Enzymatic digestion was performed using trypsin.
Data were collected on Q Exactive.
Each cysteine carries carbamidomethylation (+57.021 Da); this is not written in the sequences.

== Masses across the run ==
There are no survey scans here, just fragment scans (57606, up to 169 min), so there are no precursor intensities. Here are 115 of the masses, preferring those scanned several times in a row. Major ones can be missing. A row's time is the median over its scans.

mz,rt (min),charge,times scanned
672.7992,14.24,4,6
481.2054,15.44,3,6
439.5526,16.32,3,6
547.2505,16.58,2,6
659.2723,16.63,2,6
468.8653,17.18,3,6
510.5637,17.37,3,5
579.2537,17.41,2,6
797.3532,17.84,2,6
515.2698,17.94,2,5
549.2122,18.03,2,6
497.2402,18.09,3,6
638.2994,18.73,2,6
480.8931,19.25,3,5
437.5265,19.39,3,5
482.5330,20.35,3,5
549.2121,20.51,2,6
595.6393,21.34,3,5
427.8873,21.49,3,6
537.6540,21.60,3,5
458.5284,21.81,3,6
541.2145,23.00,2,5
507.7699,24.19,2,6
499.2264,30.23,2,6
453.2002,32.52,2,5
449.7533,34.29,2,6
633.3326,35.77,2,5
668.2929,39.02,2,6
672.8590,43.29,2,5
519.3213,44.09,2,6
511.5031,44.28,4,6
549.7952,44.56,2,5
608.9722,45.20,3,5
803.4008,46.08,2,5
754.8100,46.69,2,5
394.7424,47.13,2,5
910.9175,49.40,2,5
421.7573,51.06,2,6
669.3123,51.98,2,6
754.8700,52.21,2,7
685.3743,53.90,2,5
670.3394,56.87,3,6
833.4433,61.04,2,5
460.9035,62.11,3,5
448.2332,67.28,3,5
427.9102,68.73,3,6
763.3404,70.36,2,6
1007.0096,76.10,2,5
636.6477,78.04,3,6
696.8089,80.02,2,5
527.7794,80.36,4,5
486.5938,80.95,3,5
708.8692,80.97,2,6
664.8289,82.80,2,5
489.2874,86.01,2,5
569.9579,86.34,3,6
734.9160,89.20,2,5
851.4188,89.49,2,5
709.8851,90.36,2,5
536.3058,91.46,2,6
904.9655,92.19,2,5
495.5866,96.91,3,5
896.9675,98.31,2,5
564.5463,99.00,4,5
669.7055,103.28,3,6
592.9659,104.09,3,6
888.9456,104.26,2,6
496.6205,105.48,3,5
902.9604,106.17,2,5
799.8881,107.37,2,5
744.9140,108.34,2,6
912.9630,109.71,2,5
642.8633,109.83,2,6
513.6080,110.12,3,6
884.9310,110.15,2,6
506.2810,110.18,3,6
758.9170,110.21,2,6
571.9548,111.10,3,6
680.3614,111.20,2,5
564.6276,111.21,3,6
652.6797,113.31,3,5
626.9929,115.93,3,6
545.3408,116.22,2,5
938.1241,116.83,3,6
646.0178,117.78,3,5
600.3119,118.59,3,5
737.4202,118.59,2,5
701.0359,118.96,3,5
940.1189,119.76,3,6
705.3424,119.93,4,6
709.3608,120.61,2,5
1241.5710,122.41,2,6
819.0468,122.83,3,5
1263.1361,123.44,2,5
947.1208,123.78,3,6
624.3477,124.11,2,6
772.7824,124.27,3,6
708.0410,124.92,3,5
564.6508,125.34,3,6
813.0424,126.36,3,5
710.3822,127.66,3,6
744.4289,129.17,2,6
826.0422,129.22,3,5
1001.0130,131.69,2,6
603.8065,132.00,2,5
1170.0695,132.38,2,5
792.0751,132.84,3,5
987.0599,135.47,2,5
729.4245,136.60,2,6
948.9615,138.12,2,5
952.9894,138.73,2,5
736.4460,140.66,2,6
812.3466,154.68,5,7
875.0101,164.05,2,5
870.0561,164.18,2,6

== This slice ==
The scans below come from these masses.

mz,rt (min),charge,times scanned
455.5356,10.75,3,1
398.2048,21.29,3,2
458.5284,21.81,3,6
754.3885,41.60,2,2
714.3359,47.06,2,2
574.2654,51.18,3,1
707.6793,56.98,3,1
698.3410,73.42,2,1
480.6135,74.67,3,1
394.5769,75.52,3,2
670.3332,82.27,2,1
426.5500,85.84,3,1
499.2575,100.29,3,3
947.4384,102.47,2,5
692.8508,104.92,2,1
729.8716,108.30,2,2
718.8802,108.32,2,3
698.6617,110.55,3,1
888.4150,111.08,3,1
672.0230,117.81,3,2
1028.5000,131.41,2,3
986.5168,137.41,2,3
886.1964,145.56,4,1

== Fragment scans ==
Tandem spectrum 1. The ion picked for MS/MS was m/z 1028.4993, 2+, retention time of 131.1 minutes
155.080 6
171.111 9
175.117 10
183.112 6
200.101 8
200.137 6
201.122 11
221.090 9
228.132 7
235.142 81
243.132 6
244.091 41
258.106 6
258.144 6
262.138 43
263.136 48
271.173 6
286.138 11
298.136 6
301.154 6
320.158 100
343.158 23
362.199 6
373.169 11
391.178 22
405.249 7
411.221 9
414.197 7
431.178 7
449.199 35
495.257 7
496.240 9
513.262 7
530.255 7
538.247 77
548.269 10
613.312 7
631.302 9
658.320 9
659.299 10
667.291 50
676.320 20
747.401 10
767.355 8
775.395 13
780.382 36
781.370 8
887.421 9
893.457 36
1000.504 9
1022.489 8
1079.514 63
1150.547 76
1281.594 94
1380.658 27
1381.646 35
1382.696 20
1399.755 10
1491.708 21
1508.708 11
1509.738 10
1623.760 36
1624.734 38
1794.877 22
Peptide matches:
1. VYGLDQVMAGELLEFEDK: 0.99
Annotation:
262.138 y2
391.178 y3
538.247 y4
667.291 y5
780.382 y6
893.457 y7
1022.489 y8
1079.514 y9
1150.547 y10
1281.594 y11
1380.658 y12
1508.708 y13
1623.760 y14
263.136 b2
320.158 b3
548.269 b5
676.320 b6
775.395 b7
1794.877 b16
373.169 y3-H2O
1491.708 y13-NH3
530.255 b5-H2O
658.320 b6-H2O
659.299 b6-NH3
235.142 a2
747.401 a7
171.111 int(GL)
200.137 int(QV-CO)
221.090 int(YG)
228.132 int(QV)
243.132 int(EL)
244.091 int(DQ)
258.106 int(AGE)
286.138 int(GLD)
343.158 int(DQV)
414.197 int(GLDQ)
449.199 int(YGLD)

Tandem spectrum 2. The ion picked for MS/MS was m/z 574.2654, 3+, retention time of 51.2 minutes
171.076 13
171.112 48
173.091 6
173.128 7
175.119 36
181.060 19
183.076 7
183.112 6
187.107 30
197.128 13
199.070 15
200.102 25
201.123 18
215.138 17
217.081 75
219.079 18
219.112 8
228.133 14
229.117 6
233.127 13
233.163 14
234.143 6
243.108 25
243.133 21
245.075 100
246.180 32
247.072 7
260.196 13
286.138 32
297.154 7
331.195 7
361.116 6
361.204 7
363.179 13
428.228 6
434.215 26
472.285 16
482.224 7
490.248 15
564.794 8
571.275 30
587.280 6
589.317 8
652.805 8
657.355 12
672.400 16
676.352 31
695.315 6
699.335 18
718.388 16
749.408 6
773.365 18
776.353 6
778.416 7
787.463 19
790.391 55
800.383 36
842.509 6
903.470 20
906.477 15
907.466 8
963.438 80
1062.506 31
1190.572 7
Peptide matches:
1. VADMNQVYTQHAGMR: 0.99
Annotation:
175.119 y1
363.179 y3
434.215 y4
571.275 y5
699.335 y6
800.383 y7
963.438 y8
482.224 y8++
1062.506 y9
1190.572 y10
652.805 y11++
171.112 b2
286.138 b3
587.280 y10-NH3++
361.116 int(DMN)

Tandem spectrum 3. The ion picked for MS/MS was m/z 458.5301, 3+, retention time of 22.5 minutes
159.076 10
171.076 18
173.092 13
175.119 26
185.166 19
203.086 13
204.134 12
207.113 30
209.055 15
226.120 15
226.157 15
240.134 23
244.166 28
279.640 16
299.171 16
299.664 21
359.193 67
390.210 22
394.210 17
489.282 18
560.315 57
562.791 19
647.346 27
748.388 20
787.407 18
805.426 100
Peptide matches: unassigned

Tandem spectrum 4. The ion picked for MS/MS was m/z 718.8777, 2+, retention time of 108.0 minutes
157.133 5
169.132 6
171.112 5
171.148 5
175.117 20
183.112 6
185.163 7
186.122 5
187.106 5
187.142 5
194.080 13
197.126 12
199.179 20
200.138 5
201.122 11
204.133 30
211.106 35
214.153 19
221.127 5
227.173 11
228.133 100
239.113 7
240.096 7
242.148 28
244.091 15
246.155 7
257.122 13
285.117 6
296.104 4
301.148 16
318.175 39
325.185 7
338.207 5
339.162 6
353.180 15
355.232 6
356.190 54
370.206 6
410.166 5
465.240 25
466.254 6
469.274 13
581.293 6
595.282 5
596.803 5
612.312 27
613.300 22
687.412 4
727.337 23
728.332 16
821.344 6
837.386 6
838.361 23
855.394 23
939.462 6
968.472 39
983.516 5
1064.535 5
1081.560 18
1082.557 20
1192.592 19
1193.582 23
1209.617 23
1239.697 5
Peptide matches:
1. VQQLLQDFFNGK: 0.99
Annotation:
204.133 y2
318.175 y3
465.240 y4
612.312 y5
727.337 y6
855.394 y7
968.472 y8
1081.560 y9
1209.617 y10
228.133 b2
356.190 b3
469.274 b4
186.122 y2-H2O
187.106 y2-NH3
301.148 y3-NH3
595.282 y5-NH3
837.386 y7-H2O
838.361 y7-NH3
1064.535 y9-NH3
1192.592 y10-NH3
596.803 y10-NH3++
211.106 b2-NH3
339.162 b3-NH3
200.138 a2
199.179 int(LL-CO)
214.153 int(QL-CO)
227.173 int(LL)
242.148 int(QL)
244.091 int(QD)
257.122 int(QQ)
355.232 int(QLL)
370.206 int(QQL)
410.166 int(DFF)
1082.557 y9 iso1

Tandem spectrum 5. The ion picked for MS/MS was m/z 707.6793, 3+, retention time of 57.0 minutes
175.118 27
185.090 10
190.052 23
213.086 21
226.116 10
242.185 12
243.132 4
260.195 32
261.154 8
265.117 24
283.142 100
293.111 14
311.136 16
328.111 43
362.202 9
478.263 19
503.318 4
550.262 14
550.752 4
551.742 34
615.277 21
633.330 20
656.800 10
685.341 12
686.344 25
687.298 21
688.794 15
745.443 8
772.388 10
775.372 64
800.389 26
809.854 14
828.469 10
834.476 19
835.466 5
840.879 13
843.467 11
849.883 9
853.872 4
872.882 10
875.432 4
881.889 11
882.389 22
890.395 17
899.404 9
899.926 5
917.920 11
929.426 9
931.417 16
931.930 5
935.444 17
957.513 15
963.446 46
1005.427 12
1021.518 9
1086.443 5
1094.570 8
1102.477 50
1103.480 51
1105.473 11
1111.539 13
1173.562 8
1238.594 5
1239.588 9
Peptide matches:
1. TREGND(me)LYHEM(ox)IESGVIK: 0.35
2. TRE(me)GNDLYHEM(ox)IESGVIK: 0.30
3. TR(me)EGNDLYHEM(ox)IESGVIK: 0.20
Annotation (first sequence):
260.195 y2
503.318 y5
745.443 y7
1021.518 y9
687.298 b6
800.389 b7
963.446 b8
550.752 b9++
615.277 b10++
688.794 b11++
809.854 b13++
881.889 b15++
931.417 b16++
242.185 y2-H2O
957.513 y9-CH4SO
1094.570 y10-CH4SO
872.882 b15-H2O++
772.388 a7
686.344 precursor-CH4SO+++
882.389 b15++ iso1

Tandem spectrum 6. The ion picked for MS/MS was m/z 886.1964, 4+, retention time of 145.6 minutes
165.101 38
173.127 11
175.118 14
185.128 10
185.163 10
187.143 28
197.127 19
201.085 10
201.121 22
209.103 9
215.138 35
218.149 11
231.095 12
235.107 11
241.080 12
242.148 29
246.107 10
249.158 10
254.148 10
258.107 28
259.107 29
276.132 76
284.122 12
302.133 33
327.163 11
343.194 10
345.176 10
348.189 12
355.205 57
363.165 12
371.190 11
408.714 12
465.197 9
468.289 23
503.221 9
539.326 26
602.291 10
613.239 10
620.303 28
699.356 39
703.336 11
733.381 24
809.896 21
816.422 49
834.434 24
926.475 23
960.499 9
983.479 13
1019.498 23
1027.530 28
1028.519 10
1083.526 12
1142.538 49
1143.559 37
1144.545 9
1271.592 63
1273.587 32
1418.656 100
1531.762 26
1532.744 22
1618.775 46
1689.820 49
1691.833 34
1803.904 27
Peptide matches:
1. FQTSAIMALQEASEAYLVGLFEDTNLCAIHAK: 0.90
Annotation:
218.149 y2
355.205 y3
468.289 y4
539.326 y5
699.356 y6
926.475 y8
1027.530 y9
1142.538 y10
1271.592 y11
1418.656 y12
1531.762 y13
276.132 b2
201.121 y2-NH3
259.107 b2-NH3
348.189 int(AYL)
371.190 int(LQE)

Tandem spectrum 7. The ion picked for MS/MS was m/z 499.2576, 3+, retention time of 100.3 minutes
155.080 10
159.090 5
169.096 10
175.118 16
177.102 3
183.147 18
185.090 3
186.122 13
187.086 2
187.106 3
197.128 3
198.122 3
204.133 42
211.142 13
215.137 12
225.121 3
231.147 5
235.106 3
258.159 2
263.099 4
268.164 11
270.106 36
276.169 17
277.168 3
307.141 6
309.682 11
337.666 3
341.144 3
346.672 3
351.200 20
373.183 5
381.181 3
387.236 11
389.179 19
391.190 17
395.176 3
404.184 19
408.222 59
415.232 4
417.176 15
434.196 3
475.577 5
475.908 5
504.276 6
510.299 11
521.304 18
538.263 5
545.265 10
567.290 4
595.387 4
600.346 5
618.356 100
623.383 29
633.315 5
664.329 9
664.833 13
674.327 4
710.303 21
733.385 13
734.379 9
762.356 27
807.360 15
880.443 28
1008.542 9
Peptide matches:
1. APGDFKFDPLGFGK: 0.99
Annotation:
204.133 y2
351.200 y3
408.222 y4
521.304 y5
618.356 y6
309.682 y6++
733.385 y7
880.443 y8
1008.542 y9
664.329 y12++
475.577 y13+++
169.096 b2
341.144 b4
186.122 y2-H2O
187.106 y2-NH3
391.190 y4-NH3
504.276 y5-NH3
373.183 b7-H2O++
198.122 a3
155.080 int(PG)
183.147 int(PL-CO)
211.142 int(PL)
235.106 int(DF-CO)
263.099 int(DF)
268.164 int(PLG)
270.106 int(PGD)
276.169 int(FK)
415.232 int(PLGF)
417.176 int(PGDF)
538.263 int(DFKF)
545.265 int(PGDFK)
475.908 y13+++ iso1
664.833 y12++ iso1

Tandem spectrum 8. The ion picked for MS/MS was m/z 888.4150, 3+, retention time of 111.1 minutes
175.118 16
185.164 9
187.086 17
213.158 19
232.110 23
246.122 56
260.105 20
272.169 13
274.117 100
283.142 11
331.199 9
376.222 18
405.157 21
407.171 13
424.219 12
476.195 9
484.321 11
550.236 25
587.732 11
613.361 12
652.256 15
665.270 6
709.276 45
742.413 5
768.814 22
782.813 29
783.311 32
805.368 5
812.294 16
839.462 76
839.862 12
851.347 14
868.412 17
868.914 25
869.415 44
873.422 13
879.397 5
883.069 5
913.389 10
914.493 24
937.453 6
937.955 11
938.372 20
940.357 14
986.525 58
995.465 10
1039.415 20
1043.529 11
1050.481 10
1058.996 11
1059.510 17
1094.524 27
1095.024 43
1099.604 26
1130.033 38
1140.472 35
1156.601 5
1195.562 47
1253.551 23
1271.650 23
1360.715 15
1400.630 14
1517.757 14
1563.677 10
Peptide matches:
1. CLMAAAGGAAISCGM(ox)ALPRASHSCAR: 0.60
2. other: 0.40
Annotation:
175.118 y1
1058.996 y21++
1094.524 y22++
1130.033 y23++
1195.562 y24++
274.117 b2
405.157 b3
476.195 b4
1050.481 y21-NH3++
246.122 a2
1095.024 y22++ iso1

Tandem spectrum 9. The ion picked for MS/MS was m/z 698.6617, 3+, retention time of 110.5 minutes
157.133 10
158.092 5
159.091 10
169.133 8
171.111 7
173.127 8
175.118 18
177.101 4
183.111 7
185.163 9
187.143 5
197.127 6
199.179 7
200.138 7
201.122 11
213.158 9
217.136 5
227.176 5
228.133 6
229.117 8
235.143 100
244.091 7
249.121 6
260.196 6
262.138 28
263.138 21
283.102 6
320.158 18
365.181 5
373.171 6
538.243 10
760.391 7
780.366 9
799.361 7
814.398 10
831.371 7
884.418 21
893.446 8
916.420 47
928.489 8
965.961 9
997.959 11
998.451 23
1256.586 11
Peptide matches:
1. VYGLDQVM(ox)AGELLEFEDK plus a sodium ion in place of a proton (+21.982 Da), site not determined: 0.40
2. other: 0.60
Annotation:
262.138 y2
538.243 y4
780.366 y6
893.446 y7
831.371 y14++
916.420 y16++
997.959 y17++
263.138 b2
320.158 b3
373.171 y3-H2O
799.361 y14-CH4SO++
884.418 y16-CH4SO++
235.143 a2
171.111 int(GL)
199.179 int(LL-CO)
200.138 int(QV-CO)
227.176 int(LL)
228.133 int(QV)

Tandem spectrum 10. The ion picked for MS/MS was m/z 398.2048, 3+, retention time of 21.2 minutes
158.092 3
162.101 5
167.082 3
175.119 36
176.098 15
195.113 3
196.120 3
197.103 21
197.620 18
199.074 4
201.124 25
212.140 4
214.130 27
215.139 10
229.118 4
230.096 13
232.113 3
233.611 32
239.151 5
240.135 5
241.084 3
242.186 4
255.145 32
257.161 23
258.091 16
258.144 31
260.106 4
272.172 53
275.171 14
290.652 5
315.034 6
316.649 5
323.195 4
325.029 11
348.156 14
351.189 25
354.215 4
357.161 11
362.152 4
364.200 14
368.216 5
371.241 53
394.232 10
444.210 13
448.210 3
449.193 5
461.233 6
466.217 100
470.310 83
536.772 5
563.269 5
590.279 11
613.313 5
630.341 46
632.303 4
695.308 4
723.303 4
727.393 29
Peptide matches:
1. GRHDPCVVPR: 0.99
Annotation:
175.119 y1
272.172 y2
371.241 y3
470.310 y4
630.341 y5
727.393 y6
364.200 y6++
214.130 b2
351.189 b3
176.098 b3++
466.217 b4
233.611 b4++
563.269 b5
723.303 b6
362.152 b6++
158.092 y1-NH3
255.145 y2-NH3
354.215 y3-NH3
613.313 y5-NH3
196.120 b2-H2O
197.103 b2-NH3
448.210 b4-H2O
449.193 b4-NH3
323.195 a3
695.308 a6
230.096 int(PC-CO)
232.113 int(CV-CO)
258.091 int(PC)
260.106 int(CV)
357.161 int(PCV)

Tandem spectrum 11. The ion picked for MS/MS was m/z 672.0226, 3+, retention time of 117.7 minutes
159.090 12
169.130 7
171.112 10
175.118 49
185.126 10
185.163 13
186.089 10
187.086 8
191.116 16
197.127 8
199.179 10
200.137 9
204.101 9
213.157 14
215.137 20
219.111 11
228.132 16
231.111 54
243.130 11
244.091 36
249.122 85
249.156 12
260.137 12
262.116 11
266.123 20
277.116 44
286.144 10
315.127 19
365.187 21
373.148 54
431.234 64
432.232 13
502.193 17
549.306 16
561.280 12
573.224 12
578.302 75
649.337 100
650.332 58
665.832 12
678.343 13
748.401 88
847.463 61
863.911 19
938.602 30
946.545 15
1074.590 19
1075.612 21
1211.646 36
Peptide matches:
1. EFNEALVHQVVVAFGAGAR: 0.99
Annotation:
175.118 y1
431.234 y5
578.302 y6
649.337 y7
748.401 y8
847.463 y9
946.545 y10
1074.590 y11
1211.646 y12
277.116 b2
286.144 y3-NH3
561.280 y6-NH3
373.148 b3-H2O
502.193 b4-H2O
573.224 b5-H2O
249.122 a2
171.112 int(VA)
185.126 int(AL)
185.163 int(LV-CO)
191.116 int(AF-CO)
200.137 int(QV-CO)
213.157 int(LV)
219.111 int(AF)
228.132 int(QV)
244.091 int(NE)
262.116 int(FN)
266.123 int(HQ)
315.127 int(NEA)
365.187 int(VHQ)

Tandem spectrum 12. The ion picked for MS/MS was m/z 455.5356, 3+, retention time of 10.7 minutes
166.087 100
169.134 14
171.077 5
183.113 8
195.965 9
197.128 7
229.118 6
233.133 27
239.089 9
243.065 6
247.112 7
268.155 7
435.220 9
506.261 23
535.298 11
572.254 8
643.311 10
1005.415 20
Peptide matches:
1. VM(ox)IDCSHANSSK: 0.90
Annotation:
435.220 y4
506.261 y5
643.311 y6
1005.415 y9
247.112 b2
183.113 b2-CH4SO

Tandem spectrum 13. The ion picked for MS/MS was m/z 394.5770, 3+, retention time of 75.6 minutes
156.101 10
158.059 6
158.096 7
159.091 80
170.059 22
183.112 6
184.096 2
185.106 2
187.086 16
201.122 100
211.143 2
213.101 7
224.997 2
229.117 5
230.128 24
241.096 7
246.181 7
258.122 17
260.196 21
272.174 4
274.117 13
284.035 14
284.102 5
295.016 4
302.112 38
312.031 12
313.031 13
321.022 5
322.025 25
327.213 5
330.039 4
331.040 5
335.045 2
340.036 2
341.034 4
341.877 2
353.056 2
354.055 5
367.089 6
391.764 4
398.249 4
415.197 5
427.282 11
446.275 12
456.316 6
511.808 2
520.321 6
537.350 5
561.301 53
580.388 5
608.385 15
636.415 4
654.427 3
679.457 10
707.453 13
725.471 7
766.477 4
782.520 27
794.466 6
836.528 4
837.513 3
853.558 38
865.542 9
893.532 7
Peptide matches:
1. AAWAGLRPLVK: 0.99
Annotation:
246.181 y2
456.316 y4
782.520 y7
391.764 y7++
853.558 y8
427.282 y8++
520.321 y9++
836.528 y8-NH3
511.808 y9-NH3++
327.213 int(GLR)
398.249 int(AGLR)
159.091 immonium W

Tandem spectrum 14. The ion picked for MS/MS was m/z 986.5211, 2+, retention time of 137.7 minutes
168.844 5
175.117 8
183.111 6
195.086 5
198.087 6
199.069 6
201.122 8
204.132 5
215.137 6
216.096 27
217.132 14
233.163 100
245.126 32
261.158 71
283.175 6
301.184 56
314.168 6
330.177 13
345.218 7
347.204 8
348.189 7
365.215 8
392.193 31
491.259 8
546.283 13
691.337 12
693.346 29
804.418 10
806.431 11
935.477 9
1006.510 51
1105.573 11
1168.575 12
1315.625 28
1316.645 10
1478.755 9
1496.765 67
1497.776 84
Peptide matches:
1. FLSQPFFVAE(me)VFTGSPGK: 0.70
2. other: 0.30
Annotation:
204.132 y2
301.184 y3
546.283 y6
693.346 y7
935.477 y9
1006.510 y10
1105.573 y11
1496.765 y14
261.158 b2
348.189 b3
283.175 y3-H2O
1478.755 y14-H2O
330.177 b3-H2O
233.163 a2
183.111 int(LS-H2O)
198.087 int(SQ-H2O)
201.122 int(LS)
216.096 int(SQ)
217.132 int(PF-CO)
245.126 int(PF)
314.168 int(VAE(me))
392.193 int(PFF)
491.259 int(PFFV)
1497.776 y14 iso1

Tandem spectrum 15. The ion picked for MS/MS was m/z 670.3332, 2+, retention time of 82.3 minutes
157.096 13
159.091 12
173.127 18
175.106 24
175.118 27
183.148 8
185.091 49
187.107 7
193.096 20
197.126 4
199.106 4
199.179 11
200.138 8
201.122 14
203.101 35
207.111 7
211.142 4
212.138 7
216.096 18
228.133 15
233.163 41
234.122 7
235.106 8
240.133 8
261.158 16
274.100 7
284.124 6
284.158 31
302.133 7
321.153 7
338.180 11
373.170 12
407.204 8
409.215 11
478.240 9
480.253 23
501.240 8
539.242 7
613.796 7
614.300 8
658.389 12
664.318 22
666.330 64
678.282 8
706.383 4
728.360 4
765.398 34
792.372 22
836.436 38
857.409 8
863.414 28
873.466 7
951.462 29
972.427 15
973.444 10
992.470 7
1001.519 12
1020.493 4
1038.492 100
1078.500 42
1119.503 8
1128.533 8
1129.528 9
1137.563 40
Peptide matches:
1. TTVSDAVWAAYR: 0.99
Annotation:
175.118 y1
338.180 y2
409.215 y3
480.253 y4
666.330 y5
765.398 y6
836.436 y7
951.462 y8
1038.492 y9
1137.563 y10
203.101 b2
321.153 y2-NH3
185.091 b2-H2O
284.158 b3-H2O
175.106 a2
173.127 int(TV-CO)
187.107 int(VS)
201.122 int(TV)
207.111 int(AY-CO)
235.106 int(AY)
274.100 int(SDA)
284.124 int(VSD-H2O)
302.133 int(VSD)
373.170 int(VSDA)
159.091 immonium W

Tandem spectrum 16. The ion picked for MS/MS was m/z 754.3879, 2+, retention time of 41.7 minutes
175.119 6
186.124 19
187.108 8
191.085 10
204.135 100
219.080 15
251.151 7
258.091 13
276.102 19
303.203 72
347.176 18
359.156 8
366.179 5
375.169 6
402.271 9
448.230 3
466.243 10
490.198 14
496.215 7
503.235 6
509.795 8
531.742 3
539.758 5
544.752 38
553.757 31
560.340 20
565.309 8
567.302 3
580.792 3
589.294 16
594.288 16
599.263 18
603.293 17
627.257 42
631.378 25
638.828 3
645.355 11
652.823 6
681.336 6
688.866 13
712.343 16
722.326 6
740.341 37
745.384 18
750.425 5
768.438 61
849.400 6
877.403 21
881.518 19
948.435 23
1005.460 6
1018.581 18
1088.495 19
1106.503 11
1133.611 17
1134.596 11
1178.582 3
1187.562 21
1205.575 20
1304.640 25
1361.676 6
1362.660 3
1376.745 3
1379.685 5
Peptide matches:
1. M(ox)AGVDHIHAGTVVGK: 0.99
Annotation:
204.135 y2
303.203 y3
402.271 y4
560.340 y6
631.378 y7
768.438 y8
881.518 y9
1018.581 y10
509.795 y10++
1133.611 y11
567.302 y11++
645.355 y13++
219.080 b2
276.102 b3
375.169 b4
490.198 b5
627.257 b6
740.341 b7
877.403 b8
948.435 b9
1005.460 b10
503.235 b10++
1106.503 b11
553.757 b11++
1205.575 b12
603.293 b12++
1304.640 b13
652.823 b13++
1361.676 b14
681.336 b14++
186.124 y2-H2O
187.108 y2-NH3
750.425 y8-H2O
258.091 b3-H2O
722.326 b7-H2O
1088.495 b11-H2O
544.752 b11-H2O++
1187.562 b12-H2O
594.288 b12-H2O++
191.085 a2
347.176 a4
599.263 a6
712.343 a7
849.400 a8
745.384 precursor-H2O++
251.151 int(HI)
366.179 int(DHI)

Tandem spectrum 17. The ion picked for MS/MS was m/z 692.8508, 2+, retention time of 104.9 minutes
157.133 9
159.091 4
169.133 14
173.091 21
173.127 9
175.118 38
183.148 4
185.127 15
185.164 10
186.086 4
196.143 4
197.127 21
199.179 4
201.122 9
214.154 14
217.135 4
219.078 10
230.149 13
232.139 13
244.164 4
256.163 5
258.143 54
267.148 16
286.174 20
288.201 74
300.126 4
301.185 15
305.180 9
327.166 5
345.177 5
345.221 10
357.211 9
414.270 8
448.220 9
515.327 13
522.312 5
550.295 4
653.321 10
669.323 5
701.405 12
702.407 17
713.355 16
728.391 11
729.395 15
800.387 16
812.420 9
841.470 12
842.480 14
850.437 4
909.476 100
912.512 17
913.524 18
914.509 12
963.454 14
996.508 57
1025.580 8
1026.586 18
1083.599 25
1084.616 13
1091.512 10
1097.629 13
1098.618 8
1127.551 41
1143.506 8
Peptide matches:
1. SGIMSPVYFDLR: 0.99
Annotation:
175.118 y1
288.201 y2
550.295 y4
713.355 y5
812.420 y6
909.476 y7
996.508 y8
1127.551 y9
258.143 b3
230.149 a3
169.133 int(PV-CO)
197.127 int(PV)
219.078 int(MS)

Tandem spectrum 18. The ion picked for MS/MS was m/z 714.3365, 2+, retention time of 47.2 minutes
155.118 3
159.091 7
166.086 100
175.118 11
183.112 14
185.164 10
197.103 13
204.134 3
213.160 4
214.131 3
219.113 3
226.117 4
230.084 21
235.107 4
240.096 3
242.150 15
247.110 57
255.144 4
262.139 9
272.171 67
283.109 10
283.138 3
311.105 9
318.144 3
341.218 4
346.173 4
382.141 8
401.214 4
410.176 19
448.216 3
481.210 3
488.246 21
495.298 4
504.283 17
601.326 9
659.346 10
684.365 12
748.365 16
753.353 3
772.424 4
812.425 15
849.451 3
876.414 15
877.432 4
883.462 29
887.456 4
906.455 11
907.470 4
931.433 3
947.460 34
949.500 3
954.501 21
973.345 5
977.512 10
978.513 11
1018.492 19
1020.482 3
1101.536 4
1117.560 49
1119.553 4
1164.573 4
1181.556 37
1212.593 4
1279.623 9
Peptide matches:
1. VM(ox)YAAEM(ox)LSQPR: 0.99
Annotation:
175.118 y1
272.171 y2
876.414 y7
947.460 y8
1018.492 y9
1181.556 y10
247.110 b2
410.176 b3
481.210 b4
255.144 y2-NH3
812.425 y7-CH4SO
883.462 y8-CH4SO
954.501 y9-CH4SO
1117.560 y10-CH4SO
183.112 b2-CH4SO
346.173 b3-CH4SO
488.246 b5-CH4SO
219.113 a2
382.141 int(M(ox)YA)

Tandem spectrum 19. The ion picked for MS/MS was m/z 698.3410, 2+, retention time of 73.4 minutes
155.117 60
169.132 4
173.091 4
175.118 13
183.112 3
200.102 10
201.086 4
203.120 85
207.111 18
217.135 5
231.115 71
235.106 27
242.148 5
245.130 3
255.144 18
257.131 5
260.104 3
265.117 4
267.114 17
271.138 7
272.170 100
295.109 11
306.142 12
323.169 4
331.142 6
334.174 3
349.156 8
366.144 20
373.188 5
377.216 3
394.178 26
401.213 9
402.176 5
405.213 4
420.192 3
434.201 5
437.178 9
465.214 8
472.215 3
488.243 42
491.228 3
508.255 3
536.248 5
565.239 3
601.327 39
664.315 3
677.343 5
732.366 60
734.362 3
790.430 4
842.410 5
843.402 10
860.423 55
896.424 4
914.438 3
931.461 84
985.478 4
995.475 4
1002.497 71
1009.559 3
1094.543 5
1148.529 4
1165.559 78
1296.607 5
Peptide matches:
1. VMYAAEMLSQPR: 0.99
Annotation:
175.118 y1
272.170 y2
860.423 y7
931.461 y8
1002.497 y9
1165.559 y10
1296.607 y11
231.115 b2
394.178 b3
465.214 b4
536.248 b5
255.144 y2-NH3
842.410 y7-H2O
843.402 y7-NH3
914.438 y8-NH3
985.478 y9-NH3
1148.529 y10-NH3
203.120 a2
508.255 a5
173.091 int(AE-CO)
201.086 int(AE)
207.111 int(YA-CO)
217.135 int(ML-CO)
235.106 int(YA)
245.130 int(ML)
267.114 int(MY-CO)
295.109 int(MY)
306.142 int(YAA)
366.144 int(MYA)

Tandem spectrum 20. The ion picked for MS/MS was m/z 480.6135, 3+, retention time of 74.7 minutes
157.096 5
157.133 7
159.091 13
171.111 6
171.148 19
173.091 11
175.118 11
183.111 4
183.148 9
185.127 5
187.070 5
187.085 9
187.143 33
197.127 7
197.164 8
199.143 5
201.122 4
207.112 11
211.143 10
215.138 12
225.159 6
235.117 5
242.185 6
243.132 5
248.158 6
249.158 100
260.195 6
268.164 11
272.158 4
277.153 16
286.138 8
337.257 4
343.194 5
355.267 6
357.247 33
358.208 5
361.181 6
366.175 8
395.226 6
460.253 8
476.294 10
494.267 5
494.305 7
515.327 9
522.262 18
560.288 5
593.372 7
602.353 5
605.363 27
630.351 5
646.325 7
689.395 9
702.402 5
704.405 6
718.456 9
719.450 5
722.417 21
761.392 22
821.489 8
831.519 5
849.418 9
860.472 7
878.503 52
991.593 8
Peptide matches:
1. YIATLGVEVHPLK: 0.99
Annotation:
260.195 y2
357.247 y3
494.305 y4
593.372 y5
722.417 y6
821.489 y7
878.503 y8
991.593 y9
277.153 b2
242.185 y2-H2O
476.294 y4-H2O
704.405 y6-H2O
249.158 a2
272.158 int(TLG)
286.138 int(GVE)
343.194 int(ATLG)
366.175 int(EVH)

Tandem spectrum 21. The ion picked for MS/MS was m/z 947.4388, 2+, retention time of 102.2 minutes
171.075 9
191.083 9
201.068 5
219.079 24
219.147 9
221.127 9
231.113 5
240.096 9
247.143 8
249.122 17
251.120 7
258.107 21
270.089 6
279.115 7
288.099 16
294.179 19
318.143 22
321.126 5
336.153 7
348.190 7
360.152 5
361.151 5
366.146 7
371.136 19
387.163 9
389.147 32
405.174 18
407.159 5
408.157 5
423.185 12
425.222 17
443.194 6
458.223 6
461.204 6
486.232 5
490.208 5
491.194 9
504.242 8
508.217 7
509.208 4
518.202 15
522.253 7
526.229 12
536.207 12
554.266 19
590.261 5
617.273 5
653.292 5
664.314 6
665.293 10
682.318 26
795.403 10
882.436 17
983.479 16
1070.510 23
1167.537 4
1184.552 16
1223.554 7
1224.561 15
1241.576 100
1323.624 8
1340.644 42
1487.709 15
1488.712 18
Peptide matches:
1. M(ox)ASTFVGNSTAIQEM(ox)FK: 0.99
Annotation:
294.179 y2
882.436 y7
983.479 y8
1070.510 y9
1184.552 y10
1241.576 y11
1340.644 y12
1487.709 y13
219.079 b2
407.159 b4
653.292 b6
1167.537 y10-NH3
1223.554 y11-H2O
1323.624 y12-NH3
201.068 b2-H2O
288.099 b3-H2O
389.147 b4-H2O
191.083 a2
219.147 int(FV-CO)
221.127 int(TF-CO)
231.113 int(TF-H2O)
240.096 int(QE-H2O)
247.143 int(FV)
249.122 int(TF)
258.107 int(QE)
318.143 int(STF-H2O)
336.153 int(STF)
348.190 int(TFV)
1488.712 y13 iso1

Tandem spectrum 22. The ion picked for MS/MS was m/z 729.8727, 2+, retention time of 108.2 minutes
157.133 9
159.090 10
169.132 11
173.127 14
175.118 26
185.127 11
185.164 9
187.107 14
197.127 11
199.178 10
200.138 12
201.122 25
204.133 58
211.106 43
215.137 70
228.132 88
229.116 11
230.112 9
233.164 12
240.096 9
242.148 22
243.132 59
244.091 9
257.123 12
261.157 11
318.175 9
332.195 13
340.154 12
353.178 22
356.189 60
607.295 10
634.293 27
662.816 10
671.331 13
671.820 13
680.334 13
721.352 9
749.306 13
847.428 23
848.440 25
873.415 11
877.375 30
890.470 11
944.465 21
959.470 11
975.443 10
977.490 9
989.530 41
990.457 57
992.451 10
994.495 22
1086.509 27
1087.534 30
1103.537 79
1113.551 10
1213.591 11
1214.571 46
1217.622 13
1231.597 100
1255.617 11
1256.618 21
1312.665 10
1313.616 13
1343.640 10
Relative to scan 4, the neutral mass is about 21.99 Da heavier. Shared peaks include scan 4's b2, b3, y2 and y3. Shifted by that mass: scan 4's y7 to 877.375, y8 to 990.457, y9 to 1103.537, y10 to 1231.597.
Peptide matches:
1. VQQLLQDFFNGK plus a sodium ion in place of a proton (+21.982 Da), site not determined: 0.90
Annotation:
204.133 y2
318.175 y3
877.375 y7
990.457 y8
1103.537 y9
1231.597 y10
680.334 y11++
228.132 b2
356.189 b3
847.428 b7
994.495 b8
1255.617 b10
187.107 y2-NH3
1086.509 y9-NH3
1213.591 y10-H2O
1214.571 y10-NH3
607.295 y10-H2O++
671.331 y11-H2O++
671.820 y11-NH3++
211.106 b2-NH3
200.138 a2
721.352 precursor-NH3++
242.148 int(QL)
257.123 int(QQ)

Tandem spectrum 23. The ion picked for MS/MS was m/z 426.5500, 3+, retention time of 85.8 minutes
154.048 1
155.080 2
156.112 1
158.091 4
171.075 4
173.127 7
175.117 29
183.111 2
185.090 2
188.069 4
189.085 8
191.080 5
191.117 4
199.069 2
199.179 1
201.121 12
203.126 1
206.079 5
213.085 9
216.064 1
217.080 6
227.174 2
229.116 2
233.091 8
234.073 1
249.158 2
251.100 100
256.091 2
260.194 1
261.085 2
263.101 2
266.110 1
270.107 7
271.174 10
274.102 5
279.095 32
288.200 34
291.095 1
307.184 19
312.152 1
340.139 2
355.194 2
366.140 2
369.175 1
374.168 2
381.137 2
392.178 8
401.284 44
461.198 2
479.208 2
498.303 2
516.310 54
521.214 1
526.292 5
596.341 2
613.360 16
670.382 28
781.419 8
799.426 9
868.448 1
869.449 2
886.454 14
Peptide matches:
1. DYVTEGPN(deam)ILR: 0.99
Annotation:
175.117 y1
288.200 y2
401.284 y3
516.310 y4
613.360 y5
307.184 y5++
670.382 y6
799.426 y7
279.095 b2
479.208 b4
158.091 y1-NH3
271.174 y2-NH3
596.341 y5-NH3
781.419 y7-H2O
261.085 b2-H2O
461.198 b4-H2O
251.100 a2
155.080 int(GP)
173.127 int(VT-CO)
183.111 int(VT-H2O)
185.090 int(PN(deam)-CO)
199.179 int(IL-CO)
201.121 int(VT)
213.085 int(PN(deam))
227.174 int(IL)
229.116 int(N(deam)I)
270.107 int(GPN(deam))

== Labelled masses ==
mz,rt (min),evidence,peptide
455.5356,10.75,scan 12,VM(ox)IDCSHANSSK
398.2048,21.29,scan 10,GRHDPCVVPR
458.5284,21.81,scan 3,unknown
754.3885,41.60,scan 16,M(ox)AGVDHIHAGTVVGK
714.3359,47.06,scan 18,VM(ox)YAAEM(ox)LSQPR
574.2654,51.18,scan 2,VADMNQVYTQHAGMR
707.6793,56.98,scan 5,TREGND(me)LYHEM(ox)IESGVIK (site uncertain)
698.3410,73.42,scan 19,VMYAAEMLSQPR
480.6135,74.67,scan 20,YIATLGVEVHPLK
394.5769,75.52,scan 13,AAWAGLRPLVK
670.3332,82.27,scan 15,TTVSDAVWAAYR
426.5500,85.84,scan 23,DYVTEGPN(deam)ILR
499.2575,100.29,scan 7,APGDFKFDPLGFGK
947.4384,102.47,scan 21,M(ox)ASTFVGNSTAIQEM(ox)FK
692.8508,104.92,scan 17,SGIMSPVYFDLR
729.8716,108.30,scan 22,"VQQLLQDFFNGK plus a sodium ion in place of a proton (+21.982 Da), site not determined"
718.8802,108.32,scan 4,VQQLLQDFFNGK
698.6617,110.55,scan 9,"VYGLDQVM(ox)AGELLEFEDK, carrying a sodium ion in place of a proton (+21.982 Da) at an undetermined site (only a guess)"
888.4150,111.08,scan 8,CLMAAAGGAAISCGM(ox)ALPRASHSCAR (uncertain)
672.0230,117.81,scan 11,EFNEALVHQVVVAFGAGAR
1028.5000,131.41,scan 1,VYGLDQVMAGELLEFEDK
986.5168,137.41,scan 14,FLSQPFFVAE(me)VFTGSPGK (uncertain)
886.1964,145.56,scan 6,FQTSAIMALQEASEAYLVGLFEDTNLCAIHAK